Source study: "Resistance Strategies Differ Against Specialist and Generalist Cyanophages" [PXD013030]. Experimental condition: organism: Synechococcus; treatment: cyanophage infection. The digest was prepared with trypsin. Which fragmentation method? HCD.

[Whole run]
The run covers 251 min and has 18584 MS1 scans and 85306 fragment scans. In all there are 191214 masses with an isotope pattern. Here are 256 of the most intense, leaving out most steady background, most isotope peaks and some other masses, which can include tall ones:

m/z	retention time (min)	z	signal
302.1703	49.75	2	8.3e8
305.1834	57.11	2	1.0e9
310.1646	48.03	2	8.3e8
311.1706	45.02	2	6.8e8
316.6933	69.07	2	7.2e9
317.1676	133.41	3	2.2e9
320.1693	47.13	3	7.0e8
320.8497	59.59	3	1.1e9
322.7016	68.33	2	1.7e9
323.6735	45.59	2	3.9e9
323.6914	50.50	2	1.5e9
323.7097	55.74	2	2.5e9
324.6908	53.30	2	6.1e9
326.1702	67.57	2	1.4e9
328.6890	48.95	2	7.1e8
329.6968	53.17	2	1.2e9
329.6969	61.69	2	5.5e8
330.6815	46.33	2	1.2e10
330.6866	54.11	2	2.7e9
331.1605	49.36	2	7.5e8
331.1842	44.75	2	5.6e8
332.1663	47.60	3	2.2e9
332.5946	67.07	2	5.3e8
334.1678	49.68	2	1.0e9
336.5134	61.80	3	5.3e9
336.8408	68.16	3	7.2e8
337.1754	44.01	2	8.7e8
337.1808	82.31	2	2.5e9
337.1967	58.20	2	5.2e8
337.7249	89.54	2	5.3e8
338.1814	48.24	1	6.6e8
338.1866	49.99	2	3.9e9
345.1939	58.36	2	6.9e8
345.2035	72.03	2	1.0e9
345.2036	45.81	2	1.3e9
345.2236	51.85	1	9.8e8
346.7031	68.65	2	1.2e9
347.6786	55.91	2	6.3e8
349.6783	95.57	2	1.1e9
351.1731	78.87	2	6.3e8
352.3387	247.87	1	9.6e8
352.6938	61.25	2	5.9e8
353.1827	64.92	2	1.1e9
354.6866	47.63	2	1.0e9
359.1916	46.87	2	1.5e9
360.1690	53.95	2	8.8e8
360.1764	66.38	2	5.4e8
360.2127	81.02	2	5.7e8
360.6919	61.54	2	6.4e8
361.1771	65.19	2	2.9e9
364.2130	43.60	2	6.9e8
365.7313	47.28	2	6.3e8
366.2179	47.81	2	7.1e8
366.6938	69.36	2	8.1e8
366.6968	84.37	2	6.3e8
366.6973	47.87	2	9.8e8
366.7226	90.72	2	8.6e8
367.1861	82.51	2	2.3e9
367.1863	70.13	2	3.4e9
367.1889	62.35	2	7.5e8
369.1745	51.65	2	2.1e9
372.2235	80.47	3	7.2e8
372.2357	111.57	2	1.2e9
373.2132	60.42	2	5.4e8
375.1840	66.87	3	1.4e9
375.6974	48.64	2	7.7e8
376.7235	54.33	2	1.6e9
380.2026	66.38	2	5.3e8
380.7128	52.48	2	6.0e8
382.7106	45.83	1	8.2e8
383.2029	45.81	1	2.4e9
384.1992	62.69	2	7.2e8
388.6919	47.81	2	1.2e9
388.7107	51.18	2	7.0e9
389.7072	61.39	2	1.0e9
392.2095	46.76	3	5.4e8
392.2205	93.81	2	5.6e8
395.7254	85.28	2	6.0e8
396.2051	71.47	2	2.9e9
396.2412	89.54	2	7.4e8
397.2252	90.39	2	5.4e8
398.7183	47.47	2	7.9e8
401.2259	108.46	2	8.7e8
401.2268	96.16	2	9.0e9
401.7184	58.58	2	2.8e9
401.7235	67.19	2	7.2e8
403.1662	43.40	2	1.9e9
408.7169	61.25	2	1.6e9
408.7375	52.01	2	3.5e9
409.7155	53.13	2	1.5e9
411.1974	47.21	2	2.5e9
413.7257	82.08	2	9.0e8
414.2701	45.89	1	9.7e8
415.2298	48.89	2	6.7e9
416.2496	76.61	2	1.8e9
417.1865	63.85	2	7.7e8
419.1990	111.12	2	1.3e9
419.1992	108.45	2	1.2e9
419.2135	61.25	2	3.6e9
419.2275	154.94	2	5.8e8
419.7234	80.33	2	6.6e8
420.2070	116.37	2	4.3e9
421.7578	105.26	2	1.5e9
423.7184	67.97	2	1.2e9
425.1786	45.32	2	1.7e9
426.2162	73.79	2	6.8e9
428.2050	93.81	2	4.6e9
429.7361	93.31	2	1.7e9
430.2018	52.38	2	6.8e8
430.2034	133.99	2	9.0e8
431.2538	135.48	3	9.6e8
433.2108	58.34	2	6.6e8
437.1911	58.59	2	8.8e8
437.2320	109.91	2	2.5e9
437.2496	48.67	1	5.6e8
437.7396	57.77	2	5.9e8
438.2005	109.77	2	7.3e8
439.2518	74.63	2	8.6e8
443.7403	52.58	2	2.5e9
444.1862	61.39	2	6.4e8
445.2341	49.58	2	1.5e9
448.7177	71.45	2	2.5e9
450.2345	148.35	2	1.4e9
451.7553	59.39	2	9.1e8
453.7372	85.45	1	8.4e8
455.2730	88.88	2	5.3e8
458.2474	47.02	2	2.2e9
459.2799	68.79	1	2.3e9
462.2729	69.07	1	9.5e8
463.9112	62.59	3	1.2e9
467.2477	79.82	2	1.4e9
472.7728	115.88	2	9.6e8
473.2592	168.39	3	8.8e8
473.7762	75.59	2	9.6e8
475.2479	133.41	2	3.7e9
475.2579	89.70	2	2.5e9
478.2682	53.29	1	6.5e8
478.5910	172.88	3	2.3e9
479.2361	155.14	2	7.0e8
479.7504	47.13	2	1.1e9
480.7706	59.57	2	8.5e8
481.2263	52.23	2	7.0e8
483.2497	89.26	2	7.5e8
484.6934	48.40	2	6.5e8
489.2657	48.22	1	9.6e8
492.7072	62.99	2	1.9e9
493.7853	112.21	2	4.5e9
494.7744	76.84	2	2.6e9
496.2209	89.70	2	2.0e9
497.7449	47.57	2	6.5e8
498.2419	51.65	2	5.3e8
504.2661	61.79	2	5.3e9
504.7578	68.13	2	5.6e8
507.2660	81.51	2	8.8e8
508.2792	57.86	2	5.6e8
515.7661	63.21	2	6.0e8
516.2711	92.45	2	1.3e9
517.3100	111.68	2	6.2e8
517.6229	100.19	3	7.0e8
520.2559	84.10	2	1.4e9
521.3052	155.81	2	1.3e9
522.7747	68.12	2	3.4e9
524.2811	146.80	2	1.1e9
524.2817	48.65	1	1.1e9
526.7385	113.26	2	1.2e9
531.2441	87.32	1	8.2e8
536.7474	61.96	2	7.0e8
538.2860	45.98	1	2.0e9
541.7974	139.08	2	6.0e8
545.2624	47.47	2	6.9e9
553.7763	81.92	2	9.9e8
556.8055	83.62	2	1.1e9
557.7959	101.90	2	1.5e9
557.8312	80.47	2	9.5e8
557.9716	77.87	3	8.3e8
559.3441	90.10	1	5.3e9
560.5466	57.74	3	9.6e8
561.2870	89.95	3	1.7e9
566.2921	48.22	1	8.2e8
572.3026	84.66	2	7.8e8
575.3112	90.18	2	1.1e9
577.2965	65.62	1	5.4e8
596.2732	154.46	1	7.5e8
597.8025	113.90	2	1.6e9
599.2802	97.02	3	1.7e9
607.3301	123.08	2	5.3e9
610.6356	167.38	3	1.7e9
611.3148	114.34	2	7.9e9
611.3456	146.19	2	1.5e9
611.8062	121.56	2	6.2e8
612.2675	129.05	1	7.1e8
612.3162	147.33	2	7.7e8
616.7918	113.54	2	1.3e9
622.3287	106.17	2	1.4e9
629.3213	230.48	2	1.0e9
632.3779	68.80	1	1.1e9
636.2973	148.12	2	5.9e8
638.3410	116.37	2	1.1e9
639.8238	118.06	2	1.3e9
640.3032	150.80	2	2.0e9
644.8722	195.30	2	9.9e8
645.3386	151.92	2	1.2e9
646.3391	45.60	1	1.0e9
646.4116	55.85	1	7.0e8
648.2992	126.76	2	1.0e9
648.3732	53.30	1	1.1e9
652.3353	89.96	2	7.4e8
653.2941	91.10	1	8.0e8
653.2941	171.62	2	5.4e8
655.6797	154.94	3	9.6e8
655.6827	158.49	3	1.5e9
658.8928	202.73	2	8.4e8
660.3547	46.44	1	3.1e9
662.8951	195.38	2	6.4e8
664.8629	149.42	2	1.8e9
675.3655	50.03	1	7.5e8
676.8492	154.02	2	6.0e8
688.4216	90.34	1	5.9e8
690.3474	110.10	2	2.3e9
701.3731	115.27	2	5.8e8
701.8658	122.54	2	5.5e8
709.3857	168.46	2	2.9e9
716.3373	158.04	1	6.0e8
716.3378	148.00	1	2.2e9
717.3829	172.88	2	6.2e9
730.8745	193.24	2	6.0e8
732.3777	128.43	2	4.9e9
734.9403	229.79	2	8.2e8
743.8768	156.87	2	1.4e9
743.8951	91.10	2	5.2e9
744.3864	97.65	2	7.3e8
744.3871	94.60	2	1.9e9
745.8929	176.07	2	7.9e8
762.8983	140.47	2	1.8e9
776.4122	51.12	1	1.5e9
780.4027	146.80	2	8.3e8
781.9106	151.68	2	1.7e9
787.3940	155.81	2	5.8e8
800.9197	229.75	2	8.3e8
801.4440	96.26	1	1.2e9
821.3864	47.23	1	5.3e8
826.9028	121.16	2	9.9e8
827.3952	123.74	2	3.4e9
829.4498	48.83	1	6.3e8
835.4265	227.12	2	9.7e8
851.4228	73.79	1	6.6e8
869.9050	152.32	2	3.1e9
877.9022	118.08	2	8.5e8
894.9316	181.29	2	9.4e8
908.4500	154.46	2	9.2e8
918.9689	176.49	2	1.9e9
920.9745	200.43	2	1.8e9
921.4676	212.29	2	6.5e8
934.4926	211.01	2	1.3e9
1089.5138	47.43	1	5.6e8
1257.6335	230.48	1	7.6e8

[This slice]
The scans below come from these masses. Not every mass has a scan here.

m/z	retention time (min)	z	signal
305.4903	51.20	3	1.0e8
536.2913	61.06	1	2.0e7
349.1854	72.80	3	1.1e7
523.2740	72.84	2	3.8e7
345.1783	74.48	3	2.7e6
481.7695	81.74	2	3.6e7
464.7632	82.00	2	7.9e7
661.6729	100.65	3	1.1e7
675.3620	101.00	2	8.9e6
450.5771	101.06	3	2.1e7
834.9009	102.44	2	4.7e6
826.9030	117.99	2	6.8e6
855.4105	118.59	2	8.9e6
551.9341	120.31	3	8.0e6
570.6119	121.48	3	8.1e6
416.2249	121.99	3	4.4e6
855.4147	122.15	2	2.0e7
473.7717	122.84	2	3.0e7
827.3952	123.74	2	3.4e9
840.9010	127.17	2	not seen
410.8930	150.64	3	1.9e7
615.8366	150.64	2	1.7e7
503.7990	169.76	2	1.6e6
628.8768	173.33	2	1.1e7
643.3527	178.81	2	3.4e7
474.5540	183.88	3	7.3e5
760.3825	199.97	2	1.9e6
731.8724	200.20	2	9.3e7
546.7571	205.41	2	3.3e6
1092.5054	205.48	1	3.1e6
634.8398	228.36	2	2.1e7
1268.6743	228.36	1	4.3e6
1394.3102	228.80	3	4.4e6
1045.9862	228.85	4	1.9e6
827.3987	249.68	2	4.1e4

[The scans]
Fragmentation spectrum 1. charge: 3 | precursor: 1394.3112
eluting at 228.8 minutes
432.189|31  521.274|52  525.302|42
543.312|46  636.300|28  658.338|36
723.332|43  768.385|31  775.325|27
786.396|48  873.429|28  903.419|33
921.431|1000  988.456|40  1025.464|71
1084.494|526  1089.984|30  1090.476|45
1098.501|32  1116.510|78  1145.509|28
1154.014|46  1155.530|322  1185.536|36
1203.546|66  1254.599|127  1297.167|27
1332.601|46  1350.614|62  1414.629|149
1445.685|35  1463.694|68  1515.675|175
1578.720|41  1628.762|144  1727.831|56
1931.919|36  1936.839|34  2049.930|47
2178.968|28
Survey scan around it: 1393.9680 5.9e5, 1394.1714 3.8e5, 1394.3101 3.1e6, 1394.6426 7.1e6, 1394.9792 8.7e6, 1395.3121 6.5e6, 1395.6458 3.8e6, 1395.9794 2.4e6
Labelled peaks:
y(4) 521.274
y(5) 636.300
y(6) 723.332
y(8) 921.431
y(9) 1084.494
y(10) 1155.530
y(11) 1254.599
y(12) 1414.629
y(13) 1515.675
y(14) 1628.762
y(15) 1727.831
y(17) 1931.919
b(6) 543.312
b(7) 658.338
b(8) 786.396
b(9) 873.429
b(10) 988.456
b(11) 1116.510
b(12) 1203.546
b(13) 1350.614
b(14) 1463.694
b(15) 1578.720
b(18) 1936.839
b(19) 2049.930
b(20) 2178.968
y(8)-H2O 903.419
b(6)-H2O 525.302
b(8)-H2O 768.385
b(11)-H2O 1098.501
b(12)-H2O 1185.536
b(13)-H2O 1332.601
b(14)-H2O 1445.685
internal TC[Carbamidomethyl]VA 432.189
Suggested sequence: ITAGTVDQSDQSFLDDDQIEAGFVLTC[Carbamidomethyl]VAYPTSDC[Carbamidomethyl]TIK, 99%

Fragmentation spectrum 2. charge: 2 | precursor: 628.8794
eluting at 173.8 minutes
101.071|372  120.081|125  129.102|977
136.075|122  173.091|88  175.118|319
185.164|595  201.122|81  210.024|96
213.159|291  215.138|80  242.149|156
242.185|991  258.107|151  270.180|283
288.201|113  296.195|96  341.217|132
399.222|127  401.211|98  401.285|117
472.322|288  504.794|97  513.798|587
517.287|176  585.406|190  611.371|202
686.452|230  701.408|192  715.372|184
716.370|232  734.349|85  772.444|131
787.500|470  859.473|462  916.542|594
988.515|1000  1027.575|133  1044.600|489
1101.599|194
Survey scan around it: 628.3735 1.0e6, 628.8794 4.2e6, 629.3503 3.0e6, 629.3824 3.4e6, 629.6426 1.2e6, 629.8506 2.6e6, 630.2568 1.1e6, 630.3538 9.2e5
Labelled peaks:
y(1) 175.118
y(2) 288.201
y(3) 401.285
y(4) 472.322
y(5) 585.406
y(6) 686.452
y(7) 787.500
y(8) 916.542
y(9) 1044.600
b(2) 213.159
b(3) 341.217
y(9)-NH3 1027.575
y(9)-H2O^2 513.798
a(2) 185.164
internal TL 215.138
internal LQ 242.149
internal QE 258.107
imm. Q 101.071
Suggested sequence: VLQETTLALLR, 99%

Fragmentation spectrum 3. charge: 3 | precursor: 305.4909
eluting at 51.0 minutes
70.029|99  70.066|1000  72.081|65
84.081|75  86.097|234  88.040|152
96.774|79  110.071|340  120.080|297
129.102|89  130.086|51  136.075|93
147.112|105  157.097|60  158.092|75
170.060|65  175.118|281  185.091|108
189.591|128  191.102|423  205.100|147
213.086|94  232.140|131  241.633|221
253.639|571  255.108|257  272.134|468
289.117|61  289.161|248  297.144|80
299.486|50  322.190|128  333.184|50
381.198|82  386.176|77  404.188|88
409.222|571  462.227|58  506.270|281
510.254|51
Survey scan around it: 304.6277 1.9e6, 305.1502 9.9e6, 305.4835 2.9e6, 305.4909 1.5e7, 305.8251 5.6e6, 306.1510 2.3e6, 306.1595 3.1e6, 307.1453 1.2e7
Labelled peaks:
y(1) 175.118
y(2) 322.190
y(3) 409.222
y(4) 506.270
y(4)^2 253.639
b(2) 272.134
b(3)^2 205.100
b(5)^2 297.144
y(1)-NH3 158.092
b(2)-NH3 255.108
a(1) 88.040
a(3) 381.198
precursor-H2O^3 299.486
internal PS-CO 157.097
internal PS 185.091
imm. P 70.066
imm. H 110.071
imm. F 120.080
Suggested sequence: DRHPSFR, 98%

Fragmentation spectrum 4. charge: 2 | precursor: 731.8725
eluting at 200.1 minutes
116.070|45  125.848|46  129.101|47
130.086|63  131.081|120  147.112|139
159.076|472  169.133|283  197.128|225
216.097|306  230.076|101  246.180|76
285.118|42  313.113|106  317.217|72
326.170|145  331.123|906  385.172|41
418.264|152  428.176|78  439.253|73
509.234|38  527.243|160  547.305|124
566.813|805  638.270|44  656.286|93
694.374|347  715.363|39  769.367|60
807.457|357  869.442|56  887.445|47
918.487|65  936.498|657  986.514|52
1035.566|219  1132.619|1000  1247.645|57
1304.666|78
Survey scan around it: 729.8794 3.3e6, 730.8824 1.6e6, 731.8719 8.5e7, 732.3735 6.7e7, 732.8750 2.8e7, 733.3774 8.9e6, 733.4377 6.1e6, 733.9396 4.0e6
Labelled peaks:
y(1) 147.112
y(2) 246.180
y(3) 317.217
y(4) 418.264
y(5) 547.305
y(6) 694.374
y(7) 807.457
y(8) 936.498
y(9) 1035.566
y(10) 1132.619
y(10)^2 566.813
y(11) 1247.645
y(12) 1304.666
b(2) 159.076
b(3) 216.097
b(4) 331.123
b(5) 428.176
b(6) 527.243
b(7) 656.286
b(8) 769.367
y(1)-H2O 129.101
y(1)-NH3 130.086
y(8)-H2O 918.487
b(4)-H2O 313.113
b(6)-H2O 509.234
b(7)-H2O 638.270
a(2) 131.081
internal PV-CO 169.133
internal PV 197.128
internal GGD 230.076
internal PVE 326.170
internal PVEL 439.253
internal PVELFE 715.363
Suggested sequence: TGGDPVELFETAVK, 99%

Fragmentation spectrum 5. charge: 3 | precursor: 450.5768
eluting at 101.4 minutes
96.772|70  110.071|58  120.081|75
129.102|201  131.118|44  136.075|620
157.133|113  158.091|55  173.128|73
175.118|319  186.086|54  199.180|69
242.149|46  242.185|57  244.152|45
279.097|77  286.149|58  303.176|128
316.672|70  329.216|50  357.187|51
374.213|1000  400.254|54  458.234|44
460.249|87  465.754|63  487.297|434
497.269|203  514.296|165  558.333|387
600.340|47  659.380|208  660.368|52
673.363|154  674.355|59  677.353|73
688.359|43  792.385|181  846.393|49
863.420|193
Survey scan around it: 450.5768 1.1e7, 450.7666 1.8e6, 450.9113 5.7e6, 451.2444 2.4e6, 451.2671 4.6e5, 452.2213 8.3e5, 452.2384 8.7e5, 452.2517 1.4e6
Labelled peaks:
y(1) 175.118
y(2) 303.176
y(3) 374.213
y(4) 487.297
y(4)^2 244.152
y(5) 558.333
y(6) 673.363
b(2) 242.185
b(3) 329.216
b(4) 400.254
b(5) 514.296
b(6) 677.353
b(7) 792.385
b(8) 863.420
y(1)-NH3 158.091
y(2)-NH3 286.149
y(3)-NH3 357.187
b(5)-NH3 497.269
b(8)-NH3 846.393
internal AN 186.086
internal YD 279.097
imm. Y 136.075
Suggested sequence: KLSANYDAIAQR, 99%

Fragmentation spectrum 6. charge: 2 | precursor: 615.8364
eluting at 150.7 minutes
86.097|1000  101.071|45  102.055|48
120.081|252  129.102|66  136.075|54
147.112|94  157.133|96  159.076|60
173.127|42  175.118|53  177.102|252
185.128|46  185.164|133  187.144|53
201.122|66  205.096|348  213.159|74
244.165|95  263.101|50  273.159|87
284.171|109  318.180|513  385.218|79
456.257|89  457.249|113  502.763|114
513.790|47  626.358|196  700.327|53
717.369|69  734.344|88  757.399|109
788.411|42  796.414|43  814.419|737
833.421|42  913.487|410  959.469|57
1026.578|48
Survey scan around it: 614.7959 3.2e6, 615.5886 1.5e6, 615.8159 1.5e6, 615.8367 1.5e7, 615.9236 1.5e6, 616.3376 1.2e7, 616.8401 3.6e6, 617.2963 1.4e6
Labelled peaks:
y(1) 147.112
y(2) 284.171
y(3) 385.218
y(4) 456.257
y(6) 626.358
y(7) 757.399
y(8) 814.419
y(9) 913.487
y(9)^2 457.249
y(10) 1026.578
y(10)^2 513.790
b(2) 205.096
b(3) 318.180
y(1)-H2O 129.102
y(8)-H2O 796.414
a(2) 177.102
internal LA-CO 157.133
internal LA 185.128
internal IV-CO 185.164
internal IV 213.159
imm. L/I 86.097
imm. F 120.081
Suggested sequence: GFIVGMGLATHK, 99%

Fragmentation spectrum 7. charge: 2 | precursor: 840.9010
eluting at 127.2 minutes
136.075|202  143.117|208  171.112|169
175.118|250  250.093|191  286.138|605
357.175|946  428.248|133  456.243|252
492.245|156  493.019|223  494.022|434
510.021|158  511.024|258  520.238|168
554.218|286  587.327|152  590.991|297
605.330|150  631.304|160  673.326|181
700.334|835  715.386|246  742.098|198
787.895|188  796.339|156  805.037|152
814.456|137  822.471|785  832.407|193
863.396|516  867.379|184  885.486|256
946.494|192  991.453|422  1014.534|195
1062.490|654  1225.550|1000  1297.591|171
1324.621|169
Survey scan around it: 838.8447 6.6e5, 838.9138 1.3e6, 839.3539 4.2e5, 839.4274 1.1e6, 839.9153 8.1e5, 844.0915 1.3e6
Labelled peaks:
y(1) 175.118
y(7) 700.334
y(8) 863.396
y(9) 991.453
y(10) 1062.490
y(11) 1225.550
y(12) 1324.621
b(2) 171.112
b(3) 286.138
b(4) 357.175
b(5) 456.243
a(2) 143.117
a(5) 428.248
imm. Y 136.075
Suggested sequence: AVDAVYAQYPNGAT[Formyl]GR, 80%

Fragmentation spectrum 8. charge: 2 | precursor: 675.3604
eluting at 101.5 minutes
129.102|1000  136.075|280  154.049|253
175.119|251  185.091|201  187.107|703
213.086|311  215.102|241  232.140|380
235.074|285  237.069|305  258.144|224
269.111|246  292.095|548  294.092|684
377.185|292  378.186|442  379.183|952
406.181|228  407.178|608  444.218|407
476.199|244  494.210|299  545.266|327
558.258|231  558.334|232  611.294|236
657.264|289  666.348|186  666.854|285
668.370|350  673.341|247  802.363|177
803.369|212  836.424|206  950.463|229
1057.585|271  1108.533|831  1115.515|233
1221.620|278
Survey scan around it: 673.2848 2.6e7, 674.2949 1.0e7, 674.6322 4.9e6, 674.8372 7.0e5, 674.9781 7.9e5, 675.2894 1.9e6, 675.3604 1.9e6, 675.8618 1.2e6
Labelled peaks:
y(1) 175.119
y(5) 558.334
y(7) 836.424
y(8) 950.463
y(10) 1108.533
y(11) 1221.620
imm. Y 136.075
Suggested sequence: KLSANYDAIAQR, 99%

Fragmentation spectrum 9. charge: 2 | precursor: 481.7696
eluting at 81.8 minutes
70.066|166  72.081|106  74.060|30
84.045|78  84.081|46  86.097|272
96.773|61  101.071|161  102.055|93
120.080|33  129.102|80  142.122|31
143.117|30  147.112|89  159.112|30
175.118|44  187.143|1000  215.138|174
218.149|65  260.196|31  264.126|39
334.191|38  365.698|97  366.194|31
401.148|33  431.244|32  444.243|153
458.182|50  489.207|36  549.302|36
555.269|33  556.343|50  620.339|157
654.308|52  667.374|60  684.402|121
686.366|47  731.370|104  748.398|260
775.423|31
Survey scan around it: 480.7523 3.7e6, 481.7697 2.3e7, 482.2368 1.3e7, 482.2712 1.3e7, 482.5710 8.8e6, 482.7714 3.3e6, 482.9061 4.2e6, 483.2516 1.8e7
Labelled peaks:
y(1) 147.112
y(2) 260.196
y(5) 549.302
y(6) 620.339
y(7) 748.398
y(8)^2 431.244
b(2) 215.138
y(1)-H2O 129.102
y(6)-CH4SO 556.343
y(7)-CH4SO 684.402
y(7)-NH3 731.370
a(1) 74.060
a(2) 187.143
imm. Q-NH3 84.045
imm. K-NH3 84.081
imm. L/I 86.097
imm. Q 101.071
Suggested sequence: TIQAM[Oxidation]AALK, 99%

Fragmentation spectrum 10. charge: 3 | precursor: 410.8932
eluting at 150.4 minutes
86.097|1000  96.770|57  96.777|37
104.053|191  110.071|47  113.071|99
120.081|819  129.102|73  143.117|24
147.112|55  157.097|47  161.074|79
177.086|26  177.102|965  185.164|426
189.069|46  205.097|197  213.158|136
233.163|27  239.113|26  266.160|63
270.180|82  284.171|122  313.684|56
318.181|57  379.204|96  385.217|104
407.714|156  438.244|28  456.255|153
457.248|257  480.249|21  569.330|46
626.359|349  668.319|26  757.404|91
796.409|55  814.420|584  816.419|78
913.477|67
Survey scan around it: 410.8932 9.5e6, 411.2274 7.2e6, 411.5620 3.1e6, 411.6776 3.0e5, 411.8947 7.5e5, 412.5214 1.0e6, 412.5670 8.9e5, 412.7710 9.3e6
The same neutral mass as scan 6, in a different charge state and at about the same time. Shared peaks include that scan's y(1), y(2), y(3), y(4), y(6), y(7), y(8) and y(9)^2.
Labelled peaks:
y(1) 147.112
y(2) 284.171
y(3) 385.217
y(4) 456.255
y(6) 626.359
y(6)^2 313.684
y(7) 757.404
y(7)^2 379.204
y(8) 814.420
y(8)^2 407.714
y(9)^2 457.248
b(2) 205.097
b(3) 318.181
y(1)-H2O 129.102
y(2)-H2O 266.160
y(4)-H2O 438.244
y(8)-H2O 796.409
a(2) 177.102
internal VG 157.097
internal GM-CO 161.074
internal IV-CO 185.164
internal GM 189.069
internal IV 213.158
internal TH 239.113
internal IVG 270.180
imm. L/I 86.097
imm. M 104.053
imm. H 110.071
imm. F 120.081
Suggested sequence: GFIVGMGLATHK, 99%

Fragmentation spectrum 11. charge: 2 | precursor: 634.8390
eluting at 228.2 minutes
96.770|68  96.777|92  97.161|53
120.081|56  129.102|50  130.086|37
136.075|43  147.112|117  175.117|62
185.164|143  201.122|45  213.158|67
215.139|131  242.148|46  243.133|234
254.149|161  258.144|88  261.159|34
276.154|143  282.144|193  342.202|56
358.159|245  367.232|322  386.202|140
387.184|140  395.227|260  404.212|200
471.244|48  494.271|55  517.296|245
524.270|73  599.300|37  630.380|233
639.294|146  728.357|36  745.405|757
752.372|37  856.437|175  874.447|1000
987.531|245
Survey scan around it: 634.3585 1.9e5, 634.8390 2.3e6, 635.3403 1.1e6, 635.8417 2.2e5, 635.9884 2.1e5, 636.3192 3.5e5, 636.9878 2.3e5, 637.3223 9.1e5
Labelled peaks:
y(1) 147.112
y(2) 276.154
y(3) 404.212
y(4) 517.296
y(5) 630.380
y(6) 745.405
y(7) 874.447
y(8) 987.531
y(8)^2 494.271
b(3) 282.144
b(4) 395.227
b(5) 524.270
b(6) 639.294
b(7) 752.372
y(1)-H2O 129.102
y(1)-NH3 130.086
y(2)-H2O 258.144
y(3)-H2O 386.202
y(3)-NH3 387.184
y(7)-H2O 856.437
a(3) 254.149
a(4) 367.232
internal VI-CO 185.164
internal VI 213.158
internal IE-CO 215.139
internal LQ 242.148
internal IE 243.133
internal VIE 342.202
internal IED 358.159
internal IEDL 471.244
Suggested sequence: [Gln->pyro-Glu]-QAVIEDLLQEK, 99%

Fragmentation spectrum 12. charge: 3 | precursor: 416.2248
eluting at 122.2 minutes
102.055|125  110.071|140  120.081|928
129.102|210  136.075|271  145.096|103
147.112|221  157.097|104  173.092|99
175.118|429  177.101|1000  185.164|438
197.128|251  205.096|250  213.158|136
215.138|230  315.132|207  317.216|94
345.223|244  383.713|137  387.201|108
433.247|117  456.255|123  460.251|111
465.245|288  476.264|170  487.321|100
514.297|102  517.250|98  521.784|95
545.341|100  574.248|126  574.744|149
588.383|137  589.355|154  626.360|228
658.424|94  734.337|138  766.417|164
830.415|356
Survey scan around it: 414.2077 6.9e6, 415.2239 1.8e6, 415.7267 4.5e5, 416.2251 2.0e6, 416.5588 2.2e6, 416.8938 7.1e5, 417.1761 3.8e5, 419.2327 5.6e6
Against scan 6, the neutral mass is about 15.99 Da heavier. Recurring here: that scan's b(2), y(1), y(4) and y(6). Shifted by that mass, divided by the ion's charge: scan 6's y(8) to 830.415, y(9)^2 to 465.245, y(10)^2 to 521.784.
Labelled peaks:
y(1) 147.112
y(4) 456.255
y(6) 626.360
y(7)^2 387.201
y(8) 830.415
y(9)^2 465.245
y(10)^2 521.784
b(2) 205.096
y(1)-H2O 129.102
y(8)-CH4SO 766.417
y(9)-CH4SO^2 433.247
a(2) 177.101
internal AT-CO 145.096
internal VG 157.097
internal AT 173.092
internal IV-CO 185.164
internal IV 213.158
imm. H 110.071
imm. F 120.081
Suggested sequence: GFIVGM[Oxidation]GLATHK, 99%

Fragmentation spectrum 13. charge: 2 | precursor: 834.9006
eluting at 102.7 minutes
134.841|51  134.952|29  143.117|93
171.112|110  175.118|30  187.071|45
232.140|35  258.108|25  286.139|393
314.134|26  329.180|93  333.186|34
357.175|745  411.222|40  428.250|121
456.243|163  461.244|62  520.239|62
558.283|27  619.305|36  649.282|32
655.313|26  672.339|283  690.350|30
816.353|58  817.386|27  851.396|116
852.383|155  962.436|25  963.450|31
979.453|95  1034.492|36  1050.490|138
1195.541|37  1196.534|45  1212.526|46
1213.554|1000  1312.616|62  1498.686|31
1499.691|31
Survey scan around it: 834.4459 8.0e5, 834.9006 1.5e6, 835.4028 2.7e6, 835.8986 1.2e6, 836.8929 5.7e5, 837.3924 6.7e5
Labelled peaks: nothing assigned
Suggested sequence: no reliable match

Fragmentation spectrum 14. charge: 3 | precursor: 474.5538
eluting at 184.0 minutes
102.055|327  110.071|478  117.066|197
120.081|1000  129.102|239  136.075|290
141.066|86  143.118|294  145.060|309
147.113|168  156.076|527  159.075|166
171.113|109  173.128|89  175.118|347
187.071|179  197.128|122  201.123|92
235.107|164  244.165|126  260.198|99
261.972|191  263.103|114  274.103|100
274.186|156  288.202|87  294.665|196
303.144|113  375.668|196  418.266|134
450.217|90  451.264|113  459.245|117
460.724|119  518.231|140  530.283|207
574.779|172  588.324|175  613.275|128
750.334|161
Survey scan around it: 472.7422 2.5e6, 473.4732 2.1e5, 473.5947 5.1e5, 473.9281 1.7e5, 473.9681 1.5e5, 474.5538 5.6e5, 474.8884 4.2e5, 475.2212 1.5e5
Labelled peaks:
y(1) 156.076
y(2) 303.144
y(3) 450.217
y(4) 613.275
y(5) 750.334
y(5)^2 375.668
y(7)^2 460.724
y(8)^2 518.231
y(9)^2 574.779
b(2) 145.060
b(3) 274.103
a(2) 117.066
internal GI-CO 143.118
internal GE-CO 159.075
internal GI 171.113
internal GE 187.071
imm. E 102.055
imm. H 110.071
imm. F 120.081
imm. Y 136.075
Suggested sequence: SGEIDGIHYFFH, 99%

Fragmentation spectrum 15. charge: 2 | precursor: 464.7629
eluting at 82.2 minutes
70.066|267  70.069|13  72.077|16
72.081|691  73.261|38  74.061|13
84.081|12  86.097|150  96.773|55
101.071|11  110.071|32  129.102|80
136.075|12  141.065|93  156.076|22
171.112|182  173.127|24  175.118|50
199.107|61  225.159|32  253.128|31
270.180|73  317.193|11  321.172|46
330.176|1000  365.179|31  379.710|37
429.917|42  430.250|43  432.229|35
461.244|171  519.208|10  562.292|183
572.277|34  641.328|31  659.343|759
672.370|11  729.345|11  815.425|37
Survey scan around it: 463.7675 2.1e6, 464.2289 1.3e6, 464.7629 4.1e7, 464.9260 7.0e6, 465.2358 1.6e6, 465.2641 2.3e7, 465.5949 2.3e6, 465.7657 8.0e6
Labelled peaks:
y(1) 175.118
y(3) 317.193
y(5) 461.244
y(6) 562.292
y(7) 659.343
y(7)^2 330.176
y(8)^2 379.710
b(2) 171.112
b(3) 270.180
y(7)-H2O 641.328
y(7)-H2O^2 321.172
internal PT 199.107
imm. P 70.066
imm. V 72.081
imm. T 74.061
imm. L/I 86.097
Suggested sequence: LGVPTGSAAR, 99%

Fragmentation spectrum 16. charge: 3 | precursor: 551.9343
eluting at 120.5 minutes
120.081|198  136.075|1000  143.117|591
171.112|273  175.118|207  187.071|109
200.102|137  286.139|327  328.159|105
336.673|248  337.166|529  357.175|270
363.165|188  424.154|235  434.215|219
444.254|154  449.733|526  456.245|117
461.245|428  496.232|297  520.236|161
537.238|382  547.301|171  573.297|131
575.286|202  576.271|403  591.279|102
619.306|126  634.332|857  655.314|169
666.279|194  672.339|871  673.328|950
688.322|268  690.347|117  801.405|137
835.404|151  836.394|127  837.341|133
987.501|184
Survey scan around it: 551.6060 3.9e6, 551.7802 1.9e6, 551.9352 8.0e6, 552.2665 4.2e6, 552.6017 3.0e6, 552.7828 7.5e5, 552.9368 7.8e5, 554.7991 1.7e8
Labelled peaks:
y(1) 175.118
y(5) 461.245
y(6) 576.271
y(7) 673.328
y(7)^2 337.166
y(8) 836.394
b(2) 171.112
b(3) 286.139
b(4) 357.175
b(5) 456.245
b(6) 619.306
b(7) 690.347
y(7)-H2O 655.314
y(7)-H2O^2 328.159
b(7)-H2O 672.339
a(2) 143.117
internal DA 187.071
internal AQ 200.102
internal YAQ 363.165
imm. Y 136.075
Suggested sequence: AVDAVYAQYPN[Deamidated]GATGR, 85%; else AVDAVYAQ[Deamidated]YPNGATGR, 5%
The doubt is over which residue is modified.

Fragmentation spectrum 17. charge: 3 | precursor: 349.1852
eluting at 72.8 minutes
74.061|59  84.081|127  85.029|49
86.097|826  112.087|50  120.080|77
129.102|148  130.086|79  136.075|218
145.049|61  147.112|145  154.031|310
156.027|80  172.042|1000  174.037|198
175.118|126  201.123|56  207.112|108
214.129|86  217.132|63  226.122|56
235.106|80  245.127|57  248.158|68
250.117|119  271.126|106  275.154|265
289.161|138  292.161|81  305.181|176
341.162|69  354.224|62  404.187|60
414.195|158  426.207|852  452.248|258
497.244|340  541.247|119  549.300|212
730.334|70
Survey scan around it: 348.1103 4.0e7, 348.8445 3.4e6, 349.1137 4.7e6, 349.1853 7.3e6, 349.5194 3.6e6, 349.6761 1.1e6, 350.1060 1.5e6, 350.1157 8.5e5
Labelled peaks:
y(1) 147.112
y(1)^2 74.061
y(2) 248.158
y(3) 305.181
y(4) 452.248
y(5) 549.300
y(5)^2 275.154
b(2) 214.129
b(4) 426.207
b(5) 497.244
y(1)-H2O 129.102
y(1)-NH3 130.086
imm. K-NH3 84.081
imm. R-NH3 112.087
imm. F 120.080
Suggested sequence: RGPDAPFGTK, 99%

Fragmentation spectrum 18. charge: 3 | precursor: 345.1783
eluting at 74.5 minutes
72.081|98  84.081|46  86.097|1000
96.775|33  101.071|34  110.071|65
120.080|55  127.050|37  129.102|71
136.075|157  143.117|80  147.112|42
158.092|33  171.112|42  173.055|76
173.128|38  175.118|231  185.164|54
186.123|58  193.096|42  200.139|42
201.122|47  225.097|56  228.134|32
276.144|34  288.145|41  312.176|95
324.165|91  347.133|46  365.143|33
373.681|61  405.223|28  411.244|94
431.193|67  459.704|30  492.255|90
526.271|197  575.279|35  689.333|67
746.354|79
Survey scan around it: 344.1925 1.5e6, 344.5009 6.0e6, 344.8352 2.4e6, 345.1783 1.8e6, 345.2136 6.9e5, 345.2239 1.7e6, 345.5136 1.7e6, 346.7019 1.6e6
Labelled peaks:
y(1) 175.118
y(2) 312.176
y(3) 411.244
y(4) 526.271
y(5) 689.333
y(6) 746.354
y(6)^2 373.681
b(2) 171.112
y(1)-NH3 158.092
b(4)-H2O 324.165
a(2) 143.117
imm. V 72.081
imm. L/I 86.097
imm. H 110.071
imm. Y 136.075
Suggested sequence: IGNGYDVHR as its M+3 isotope, 50%; else IGN[Deamidated]GYDVHR as its M+2 isotope, 50%
A deamidated peptide is hard to tell from a heavier isotope of the unmodified one.

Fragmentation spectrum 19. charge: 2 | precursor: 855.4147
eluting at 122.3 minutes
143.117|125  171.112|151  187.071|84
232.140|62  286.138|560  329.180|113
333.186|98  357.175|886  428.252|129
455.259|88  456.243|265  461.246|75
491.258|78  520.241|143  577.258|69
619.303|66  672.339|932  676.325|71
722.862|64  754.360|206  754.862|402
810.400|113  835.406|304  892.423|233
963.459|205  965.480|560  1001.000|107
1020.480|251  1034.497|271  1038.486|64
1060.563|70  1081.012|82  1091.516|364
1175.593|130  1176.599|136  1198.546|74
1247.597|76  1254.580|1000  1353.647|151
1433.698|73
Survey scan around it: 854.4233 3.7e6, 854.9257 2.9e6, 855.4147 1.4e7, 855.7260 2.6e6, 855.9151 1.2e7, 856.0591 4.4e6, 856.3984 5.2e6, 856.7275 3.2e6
Labelled peaks: nothing assigned
Suggested sequence: not identified

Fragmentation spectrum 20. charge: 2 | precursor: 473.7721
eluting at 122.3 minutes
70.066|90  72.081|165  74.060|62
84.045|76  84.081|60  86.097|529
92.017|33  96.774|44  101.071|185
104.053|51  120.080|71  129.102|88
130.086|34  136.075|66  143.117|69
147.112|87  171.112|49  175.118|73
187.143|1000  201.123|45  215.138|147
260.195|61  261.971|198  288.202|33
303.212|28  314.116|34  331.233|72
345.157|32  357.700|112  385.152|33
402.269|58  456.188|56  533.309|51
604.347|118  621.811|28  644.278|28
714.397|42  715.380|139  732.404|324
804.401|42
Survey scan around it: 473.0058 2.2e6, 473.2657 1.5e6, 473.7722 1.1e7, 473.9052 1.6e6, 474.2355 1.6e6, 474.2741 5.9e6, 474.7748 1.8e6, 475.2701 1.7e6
Compared with scan 9, the neutral mass is about 16.00 Da lighter. The peaks in common include scan 9's b(2), y(1) and y(2). Shifted by that mass: that scan's y(5) to 533.309, y(6) to 604.347, y(7) to 732.404.
Labelled peaks:
y(1) 147.112
y(2) 260.195
y(3) 331.233
y(4) 402.269
y(5) 533.309
y(6) 604.347
y(7) 732.404
b(2) 215.138
y(1)-H2O 129.102
y(1)-NH3 130.086
y(7)-NH3 715.380
a(1) 74.060
a(2) 187.143
internal AMAA 345.157
imm. Q-NH3 84.045
imm. K-NH3 84.081
imm. L/I 86.097
imm. Q 101.071
imm. M 104.053
Suggested sequence: TIQAMAALK, 99%

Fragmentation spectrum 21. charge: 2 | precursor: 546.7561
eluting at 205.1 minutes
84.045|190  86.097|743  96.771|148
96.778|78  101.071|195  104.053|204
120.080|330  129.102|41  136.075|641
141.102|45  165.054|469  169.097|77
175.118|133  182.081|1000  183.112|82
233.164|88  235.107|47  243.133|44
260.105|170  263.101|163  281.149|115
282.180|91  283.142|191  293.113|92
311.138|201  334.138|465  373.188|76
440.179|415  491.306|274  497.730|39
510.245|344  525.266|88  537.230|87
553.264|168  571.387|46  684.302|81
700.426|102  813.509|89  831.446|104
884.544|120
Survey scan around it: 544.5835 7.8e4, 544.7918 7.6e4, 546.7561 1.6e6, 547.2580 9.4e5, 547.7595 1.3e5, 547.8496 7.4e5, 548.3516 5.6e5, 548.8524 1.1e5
Labelled peaks:
y(1) 182.081
y(2) 281.149
b(2) 311.138
b(3) 440.179
b(4) 553.264
b(5) 684.302
a(2) 283.142
a(4) 525.266
internal EI 243.133
internal MQ 260.105
internal YE 293.113
internal IMQ 373.188
imm. E-H2O 84.045
imm. L/I 86.097
imm. Q 101.071
imm. M 104.053
imm. F 120.080
imm. Y 136.075
Suggested sequence: FYEIMQVY, 99%

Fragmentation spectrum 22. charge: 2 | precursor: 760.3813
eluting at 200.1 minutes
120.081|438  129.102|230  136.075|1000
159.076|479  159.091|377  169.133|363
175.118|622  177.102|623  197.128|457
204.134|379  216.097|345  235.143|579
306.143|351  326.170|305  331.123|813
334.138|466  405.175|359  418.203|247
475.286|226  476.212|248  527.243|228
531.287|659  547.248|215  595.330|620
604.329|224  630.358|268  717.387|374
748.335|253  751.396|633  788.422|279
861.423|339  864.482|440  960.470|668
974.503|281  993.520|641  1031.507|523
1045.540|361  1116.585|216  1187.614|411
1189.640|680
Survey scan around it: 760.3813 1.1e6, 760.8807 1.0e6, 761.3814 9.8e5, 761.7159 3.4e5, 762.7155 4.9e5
Labelled peaks: nothing assigned
Suggested sequence: unassigned

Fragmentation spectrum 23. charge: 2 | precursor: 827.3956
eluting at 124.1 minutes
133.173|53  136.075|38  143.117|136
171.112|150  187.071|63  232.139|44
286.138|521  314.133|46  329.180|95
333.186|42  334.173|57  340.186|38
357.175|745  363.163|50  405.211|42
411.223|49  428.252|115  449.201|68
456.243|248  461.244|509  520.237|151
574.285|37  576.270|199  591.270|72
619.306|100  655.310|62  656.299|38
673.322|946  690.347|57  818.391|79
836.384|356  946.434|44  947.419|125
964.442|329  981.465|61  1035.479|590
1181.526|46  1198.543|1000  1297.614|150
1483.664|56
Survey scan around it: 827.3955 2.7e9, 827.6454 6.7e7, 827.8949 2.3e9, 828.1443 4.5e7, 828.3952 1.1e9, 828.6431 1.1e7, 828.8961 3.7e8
The same neutral mass as scan 16, in a different charge state, but 4 min later. Recurring here: scan 16's b(4), b(5), b(6), b(7), y(5), y(6), y(7) and y(8).
Labelled peaks:
y(2) 232.139
y(3) 333.186
y(5) 461.244
y(6) 576.270
y(7) 673.322
y(8) 836.384
y(9) 964.442
y(10) 1035.479
y(11) 1198.543
y(12) 1297.614
y(14) 1483.664
b(2) 171.112
b(3) 286.138
b(4) 357.175
b(5) 456.243
b(6) 619.306
b(7) 690.347
b(9) 981.465
y(7)-H2O 655.310
y(7)-NH3 656.299
y(9)-H2O 946.434
y(9)-NH3 947.419
y(11)-NH3 1181.526
a(2) 143.117
a(4) 329.180
internal DA 187.071
internal AVY 334.173
internal YAQ 363.163
internal AVYA 405.211
internal DAVY 449.201
imm. Y 136.075
Suggested sequence: AVDAVYAQYPN[Deamidated]GATGR, 98%

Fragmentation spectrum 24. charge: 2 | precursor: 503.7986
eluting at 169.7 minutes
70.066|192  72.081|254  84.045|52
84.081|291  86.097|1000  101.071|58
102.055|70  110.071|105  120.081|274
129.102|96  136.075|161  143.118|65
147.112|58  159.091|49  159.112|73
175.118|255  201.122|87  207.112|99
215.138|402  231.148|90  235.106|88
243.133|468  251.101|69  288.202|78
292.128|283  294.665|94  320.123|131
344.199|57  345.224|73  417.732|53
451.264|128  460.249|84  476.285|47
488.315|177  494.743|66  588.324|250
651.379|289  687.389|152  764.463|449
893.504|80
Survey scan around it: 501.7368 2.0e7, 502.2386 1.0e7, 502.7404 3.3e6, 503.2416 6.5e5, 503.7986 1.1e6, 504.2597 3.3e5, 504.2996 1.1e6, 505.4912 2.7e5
Labelled peaks:
y(1) 175.118
y(4) 488.315
y(5) 651.379
y(6) 764.463
y(7) 893.504
b(2) 243.133
a(2) 215.138
imm. V 72.081
imm. E-H2O 84.045
imm. L/I 86.097
imm. E 102.055
imm. Y 136.075
Suggested sequence: LEIYTLVR, 99%

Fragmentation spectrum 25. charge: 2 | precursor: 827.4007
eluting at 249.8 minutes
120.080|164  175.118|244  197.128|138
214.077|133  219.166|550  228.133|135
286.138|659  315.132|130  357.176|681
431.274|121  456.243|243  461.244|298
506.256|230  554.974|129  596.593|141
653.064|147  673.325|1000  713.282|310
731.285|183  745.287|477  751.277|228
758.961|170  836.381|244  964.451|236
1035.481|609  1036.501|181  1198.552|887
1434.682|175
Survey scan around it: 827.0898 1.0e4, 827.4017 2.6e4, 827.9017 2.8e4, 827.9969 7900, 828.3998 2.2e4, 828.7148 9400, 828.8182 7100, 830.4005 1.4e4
Labelled peaks:
y(1) 175.118
y(5) 461.244
y(7) 673.325
y(8) 836.381
y(9) 964.451
y(10) 1035.481
y(11) 1198.552
b(3) 286.138
b(4) 357.176
b(5) 456.243
Suggested sequence: AVDAVYAQYPN[Deamidated]GATGR, 40%

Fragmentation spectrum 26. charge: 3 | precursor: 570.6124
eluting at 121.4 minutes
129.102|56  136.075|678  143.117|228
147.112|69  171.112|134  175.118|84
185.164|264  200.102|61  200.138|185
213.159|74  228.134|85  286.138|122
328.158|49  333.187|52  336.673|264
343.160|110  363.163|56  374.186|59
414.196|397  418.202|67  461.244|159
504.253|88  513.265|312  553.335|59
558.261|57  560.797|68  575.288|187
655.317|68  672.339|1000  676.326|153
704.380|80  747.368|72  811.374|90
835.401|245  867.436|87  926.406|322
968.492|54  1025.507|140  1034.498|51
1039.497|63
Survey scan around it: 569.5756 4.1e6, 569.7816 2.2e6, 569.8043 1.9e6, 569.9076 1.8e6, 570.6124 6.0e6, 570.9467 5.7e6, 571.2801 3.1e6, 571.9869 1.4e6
Labelled peaks:
y(1) 175.118
y(3) 333.187
y(5) 461.244
y(6) 575.288
y(7) 672.339
y(7)^2 336.673
y(8) 835.401
y(8)^2 418.202
y(10) 1034.498
b(2) 228.134
b(3) 343.160
b(4) 414.196
b(5) 513.265
b(6) 676.326
b(7) 747.368
y(6)-NH3 558.261
y(7)-NH3 655.317
y(7)-NH3^2 328.158
a(2) 200.138
internal AV-CO 143.117
internal AV 171.112
internal AQ 200.102
internal VDA 286.138
internal YAQ 363.163
imm. Y 136.075
Suggested sequence: [Carbamidomethyl]-AVDAVYAQYPNGATGR, 65%; else AVD[Carbamidomethyl]AVYAQYPNGATGR, 5%
The doubt is over which residue is modified.

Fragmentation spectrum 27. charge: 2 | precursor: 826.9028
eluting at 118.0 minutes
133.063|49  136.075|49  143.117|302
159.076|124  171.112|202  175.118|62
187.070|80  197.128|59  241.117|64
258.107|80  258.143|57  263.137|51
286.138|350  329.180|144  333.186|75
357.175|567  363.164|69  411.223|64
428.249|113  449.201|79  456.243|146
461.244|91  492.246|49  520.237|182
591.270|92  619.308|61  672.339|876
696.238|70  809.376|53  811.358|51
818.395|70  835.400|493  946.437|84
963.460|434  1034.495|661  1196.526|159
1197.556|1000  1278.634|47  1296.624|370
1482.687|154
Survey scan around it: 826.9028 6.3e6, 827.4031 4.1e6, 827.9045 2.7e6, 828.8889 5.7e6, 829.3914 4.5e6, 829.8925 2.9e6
Against scan 23, this peptide measures about 0.99 Da lighter. Recurring here: scan 23's b(2), b(3), b(4), b(5), b(6), y(3) and y(5). Shifted by that mass: that scan's y(7) to 672.339, y(8) to 835.400, y(9) to 963.460, y(10) to 1034.495, y(11) to 1197.556.
Labelled peaks:
y(1) 175.118
y(3) 333.186
y(5) 461.244
y(7) 672.339
y(8) 835.400
y(9) 963.460
y(10) 1034.495
y(11) 1197.556
y(12) 1296.624
y(14) 1482.687
b(2) 171.112
b(3) 286.138
b(4) 357.175
b(5) 456.243
b(6) 619.308
b(8) 818.395
y(9)-NH3 946.437
a(2) 143.117
a(3) 258.143
a(4) 329.180
a(5) 428.249
internal TG 159.076
internal DA 187.070
internal VY 263.137
internal YAQ 363.164
internal DAVY 449.201
imm. Y 136.075
Suggested sequence: AVDAVYAQYPNGATGR, 99%

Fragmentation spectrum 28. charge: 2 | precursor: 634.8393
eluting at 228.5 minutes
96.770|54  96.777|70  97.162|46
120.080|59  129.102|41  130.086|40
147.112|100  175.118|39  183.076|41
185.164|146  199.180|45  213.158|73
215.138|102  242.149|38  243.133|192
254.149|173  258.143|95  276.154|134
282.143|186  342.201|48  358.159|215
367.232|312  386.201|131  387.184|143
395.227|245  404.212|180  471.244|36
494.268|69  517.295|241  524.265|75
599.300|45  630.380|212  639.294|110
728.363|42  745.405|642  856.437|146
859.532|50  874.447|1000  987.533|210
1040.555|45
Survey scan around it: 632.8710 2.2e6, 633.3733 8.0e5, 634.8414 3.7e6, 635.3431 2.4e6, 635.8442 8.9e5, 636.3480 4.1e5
The same precursor as scan 11 and at about the same time. The peaks in common include scan 11's y(2), y(3), y(4), y(5), y(6), y(7), y(8) and y(8)^2.
Labelled peaks:
y(1) 147.112
y(2) 276.154
y(3) 404.212
y(4) 517.295
y(5) 630.380
y(6) 745.405
y(7) 874.447
y(8) 987.533
y(8)^2 494.268
b(2) 183.076
b(3) 282.143
b(4) 395.227
b(5) 524.265
b(6) 639.294
y(1)-H2O 129.102
y(1)-NH3 130.086
y(2)-H2O 258.143
y(3)-H2O 386.201
y(3)-NH3 387.184
y(7)-H2O 856.437
a(3) 254.149
a(4) 367.232
internal VI-CO 185.164
internal VI 213.158
internal IE-CO 215.138
internal LQ 242.149
internal IE 243.133
internal VIE 342.201
internal IED 358.159
internal IEDL 471.244
Suggested sequence: [Gln->pyro-Glu]-QAVIEDLLQEK, 99%

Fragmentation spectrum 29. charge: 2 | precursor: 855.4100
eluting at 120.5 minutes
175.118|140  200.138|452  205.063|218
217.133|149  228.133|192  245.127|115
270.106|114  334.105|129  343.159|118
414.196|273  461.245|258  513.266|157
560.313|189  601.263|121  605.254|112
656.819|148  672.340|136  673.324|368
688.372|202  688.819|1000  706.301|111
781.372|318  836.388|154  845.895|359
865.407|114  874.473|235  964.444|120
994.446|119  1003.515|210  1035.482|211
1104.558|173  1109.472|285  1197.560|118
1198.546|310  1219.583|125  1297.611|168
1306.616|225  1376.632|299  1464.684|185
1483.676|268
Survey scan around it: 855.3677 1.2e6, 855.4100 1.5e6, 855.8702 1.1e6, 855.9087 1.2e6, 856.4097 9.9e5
Against scan 27, this peptide measures about 57.01 Da heavier. The peaks in common include scan 27's y(1), y(5), y(7) and y(11). Shifted by that mass: scan 27's b(2) to 228.133, b(3) to 343.159, b(4) to 414.196, b(5) to 513.266.
Labelled peaks:
y(1) 175.118
y(5) 461.245
y(7) 672.340
y(11) 1197.560
b(2) 228.133
b(3) 343.159
b(4) 414.196
b(5) 513.266
y(14)-H2O 1464.684
a(2) 200.138
Suggested sequence: [Carbamidomethyl]-AVDAVYAQYPNGATGR, 70%

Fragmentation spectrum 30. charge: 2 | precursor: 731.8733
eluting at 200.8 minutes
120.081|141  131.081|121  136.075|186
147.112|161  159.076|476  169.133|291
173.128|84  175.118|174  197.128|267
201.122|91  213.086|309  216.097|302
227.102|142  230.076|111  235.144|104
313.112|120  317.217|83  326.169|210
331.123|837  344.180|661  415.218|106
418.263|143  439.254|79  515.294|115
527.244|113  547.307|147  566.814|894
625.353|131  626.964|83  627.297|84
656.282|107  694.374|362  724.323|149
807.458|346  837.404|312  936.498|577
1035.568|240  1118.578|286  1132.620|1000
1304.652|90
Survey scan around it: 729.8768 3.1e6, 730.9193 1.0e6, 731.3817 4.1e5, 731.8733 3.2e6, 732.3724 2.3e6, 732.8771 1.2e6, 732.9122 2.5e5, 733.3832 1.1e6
The same precursor as scan 4. The peaks in common include scan 4's y(4), y(5), y(6), y(7), y(8), y(9), y(10) and y(10)^2.
Labelled peaks:
y(1) 147.112
y(3) 317.217
y(4) 418.263
y(5) 547.307
y(6) 694.374
y(7) 807.458
y(8) 936.498
y(9) 1035.568
y(10) 1132.620
y(10)^2 566.814
b(2) 159.076
b(3) 216.097
b(4) 331.123
b(6) 527.244
b(7) 656.282
b(4)-H2O 313.112
a(2) 131.081
internal PV-CO 169.133
internal PV 197.128
internal DP 213.086
internal GGD 230.076
internal PVE 326.169
internal PVEL 439.254
imm. F 120.081
Suggested sequence: TGGDPVELFETAVK, 99%

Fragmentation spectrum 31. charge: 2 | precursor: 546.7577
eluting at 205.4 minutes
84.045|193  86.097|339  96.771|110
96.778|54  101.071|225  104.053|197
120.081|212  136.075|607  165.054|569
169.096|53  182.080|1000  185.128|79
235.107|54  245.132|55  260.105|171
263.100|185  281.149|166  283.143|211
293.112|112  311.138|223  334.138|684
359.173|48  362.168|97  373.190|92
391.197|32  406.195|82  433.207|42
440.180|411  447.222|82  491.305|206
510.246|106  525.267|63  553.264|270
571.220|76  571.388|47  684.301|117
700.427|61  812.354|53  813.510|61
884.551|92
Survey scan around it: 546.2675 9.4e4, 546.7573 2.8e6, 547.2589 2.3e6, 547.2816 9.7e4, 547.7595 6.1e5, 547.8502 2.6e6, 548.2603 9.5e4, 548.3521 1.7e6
Same precursor as scan 21 and at about the same time. Recurring here: that scan's b(2), b(3), b(4), b(5), y(1) and y(2).
Labelled peaks:
y(1) 182.080
y(2) 281.149
b(2) 311.138
b(3) 440.180
b(4) 553.264
b(5) 684.301
b(6) 812.354
y(3)-H2O 391.197
a(2) 283.143
a(4) 525.267
internal IM 245.132
internal MQ 260.105
internal YE 293.112
internal MQV 359.173
internal IMQ 373.190
internal YEI 406.195
imm. E-H2O 84.045
imm. L/I 86.097
imm. Q 101.071
imm. M 104.053
imm. F 120.081
imm. Y 136.075
Suggested sequence: FYEIMQVY, 99%

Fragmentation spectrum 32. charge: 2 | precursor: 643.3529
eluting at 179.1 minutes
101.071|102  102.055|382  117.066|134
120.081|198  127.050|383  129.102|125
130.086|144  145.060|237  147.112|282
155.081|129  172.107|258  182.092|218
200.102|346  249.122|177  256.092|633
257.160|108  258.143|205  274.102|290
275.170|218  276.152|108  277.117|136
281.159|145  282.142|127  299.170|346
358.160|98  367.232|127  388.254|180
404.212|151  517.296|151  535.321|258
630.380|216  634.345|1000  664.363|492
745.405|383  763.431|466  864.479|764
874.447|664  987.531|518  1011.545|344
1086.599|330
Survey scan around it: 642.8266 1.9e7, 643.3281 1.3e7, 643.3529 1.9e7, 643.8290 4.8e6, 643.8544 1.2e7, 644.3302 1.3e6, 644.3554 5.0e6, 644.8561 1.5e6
Relative to scan 28, this peptide measures about 17.03 Da heavier. Shared peaks include scan 28's y(1), y(2), y(3), y(4), y(5), y(6), y(7) and y(8). Moved by the same mass: that scan's b(2) to 200.102, b(3) to 299.170.
Labelled peaks:
y(1) 147.112
y(2) 276.152
y(3) 404.212
y(4) 517.296
y(5) 630.380
y(6) 745.405
y(7) 874.447
y(8) 987.531
y(9) 1086.599
b(2) 200.102
b(3) 299.170
y(1)-H2O 129.102
y(1)-NH3 130.086
y(2)-H2O 258.143
b(2)-H2O 182.092
b(3)-H2O 281.159
b(3)-NH3 282.142
b(8)-H2O 864.479
a(1) 101.071
a(2) 172.107
precursor-H2O^2 634.345
internal IED 358.160
imm. E 102.055
Suggested sequence: QAVIEDLLQEK, 99%
Likely co-fragmented peptide: GSEFTVEFLQK [z=2] - b(2) 145.060, b(3) 274.102, y(2) 275.170, y(3) 388.254, y(4) 535.321, y(5) 664.363, y(6) 763.431, y(8) 1011.545

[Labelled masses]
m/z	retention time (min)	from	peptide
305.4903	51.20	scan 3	DRHPSFR
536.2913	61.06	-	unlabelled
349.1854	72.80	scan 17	RGPDAPFGTK
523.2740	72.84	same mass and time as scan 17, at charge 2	RGPDAPFGTK
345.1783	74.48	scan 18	IGNGYDVHR as its M+3 isotope (uncertain)
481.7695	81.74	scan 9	TIQAM[Oxidation]AALK
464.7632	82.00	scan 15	LGVPTGSAAR
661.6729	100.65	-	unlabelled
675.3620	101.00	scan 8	KLSANYDAIAQR
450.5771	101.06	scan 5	KLSANYDAIAQR
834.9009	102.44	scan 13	unlabelled
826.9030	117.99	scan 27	AVDAVYAQYPNGATGR
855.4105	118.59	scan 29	[Carbamidomethyl]-AVDAVYAQYPNGATGR (uncertain)
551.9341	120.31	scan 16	AVDAVYAQYPN[Deamidated]GATGR (site uncertain)
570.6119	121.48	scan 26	[Carbamidomethyl]-AVDAVYAQYPNGATGR (uncertain)
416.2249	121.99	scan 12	GFIVGM[Oxidation]GLATHK
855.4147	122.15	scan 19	unlabelled
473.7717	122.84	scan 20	TIQAMAALK
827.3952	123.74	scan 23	AVDAVYAQYPN[Deamidated]GATGR
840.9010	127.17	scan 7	AVDAVYAQYPNGAT[Formyl]GR (uncertain)
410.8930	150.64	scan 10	GFIVGMGLATHK
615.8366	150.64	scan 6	GFIVGMGLATHK
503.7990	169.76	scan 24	LEIYTLVR
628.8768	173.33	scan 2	VLQETTLALLR
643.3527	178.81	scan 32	QAVIEDLLQEK
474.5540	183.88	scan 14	SGEIDGIHYFFH
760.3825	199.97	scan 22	unlabelled
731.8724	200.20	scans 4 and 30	TGGDPVELFETAVK
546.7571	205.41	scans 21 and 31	FYEIMQVY
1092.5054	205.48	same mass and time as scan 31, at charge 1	FYEIMQVY
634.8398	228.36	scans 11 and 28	[Gln->pyro-Glu]-QAVIEDLLQEK
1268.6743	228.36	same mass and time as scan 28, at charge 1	[Gln->pyro-Glu]-QAVIEDLLQEK
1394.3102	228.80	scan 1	ITAGTVDQSDQSFLDDDQIEAGFVLTC[Carbamidomethyl]VAYPTSDC[Carbamidomethyl]TIK
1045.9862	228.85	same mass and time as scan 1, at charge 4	ITAGTVDQSDQSFLDDDQIEAGFVLTC[Carbamidomethyl]VAYPTSDC[Carbamidomethyl]TIK
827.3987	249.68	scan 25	AVDAVYAQYPN[Deamidated]GATGR (only a guess)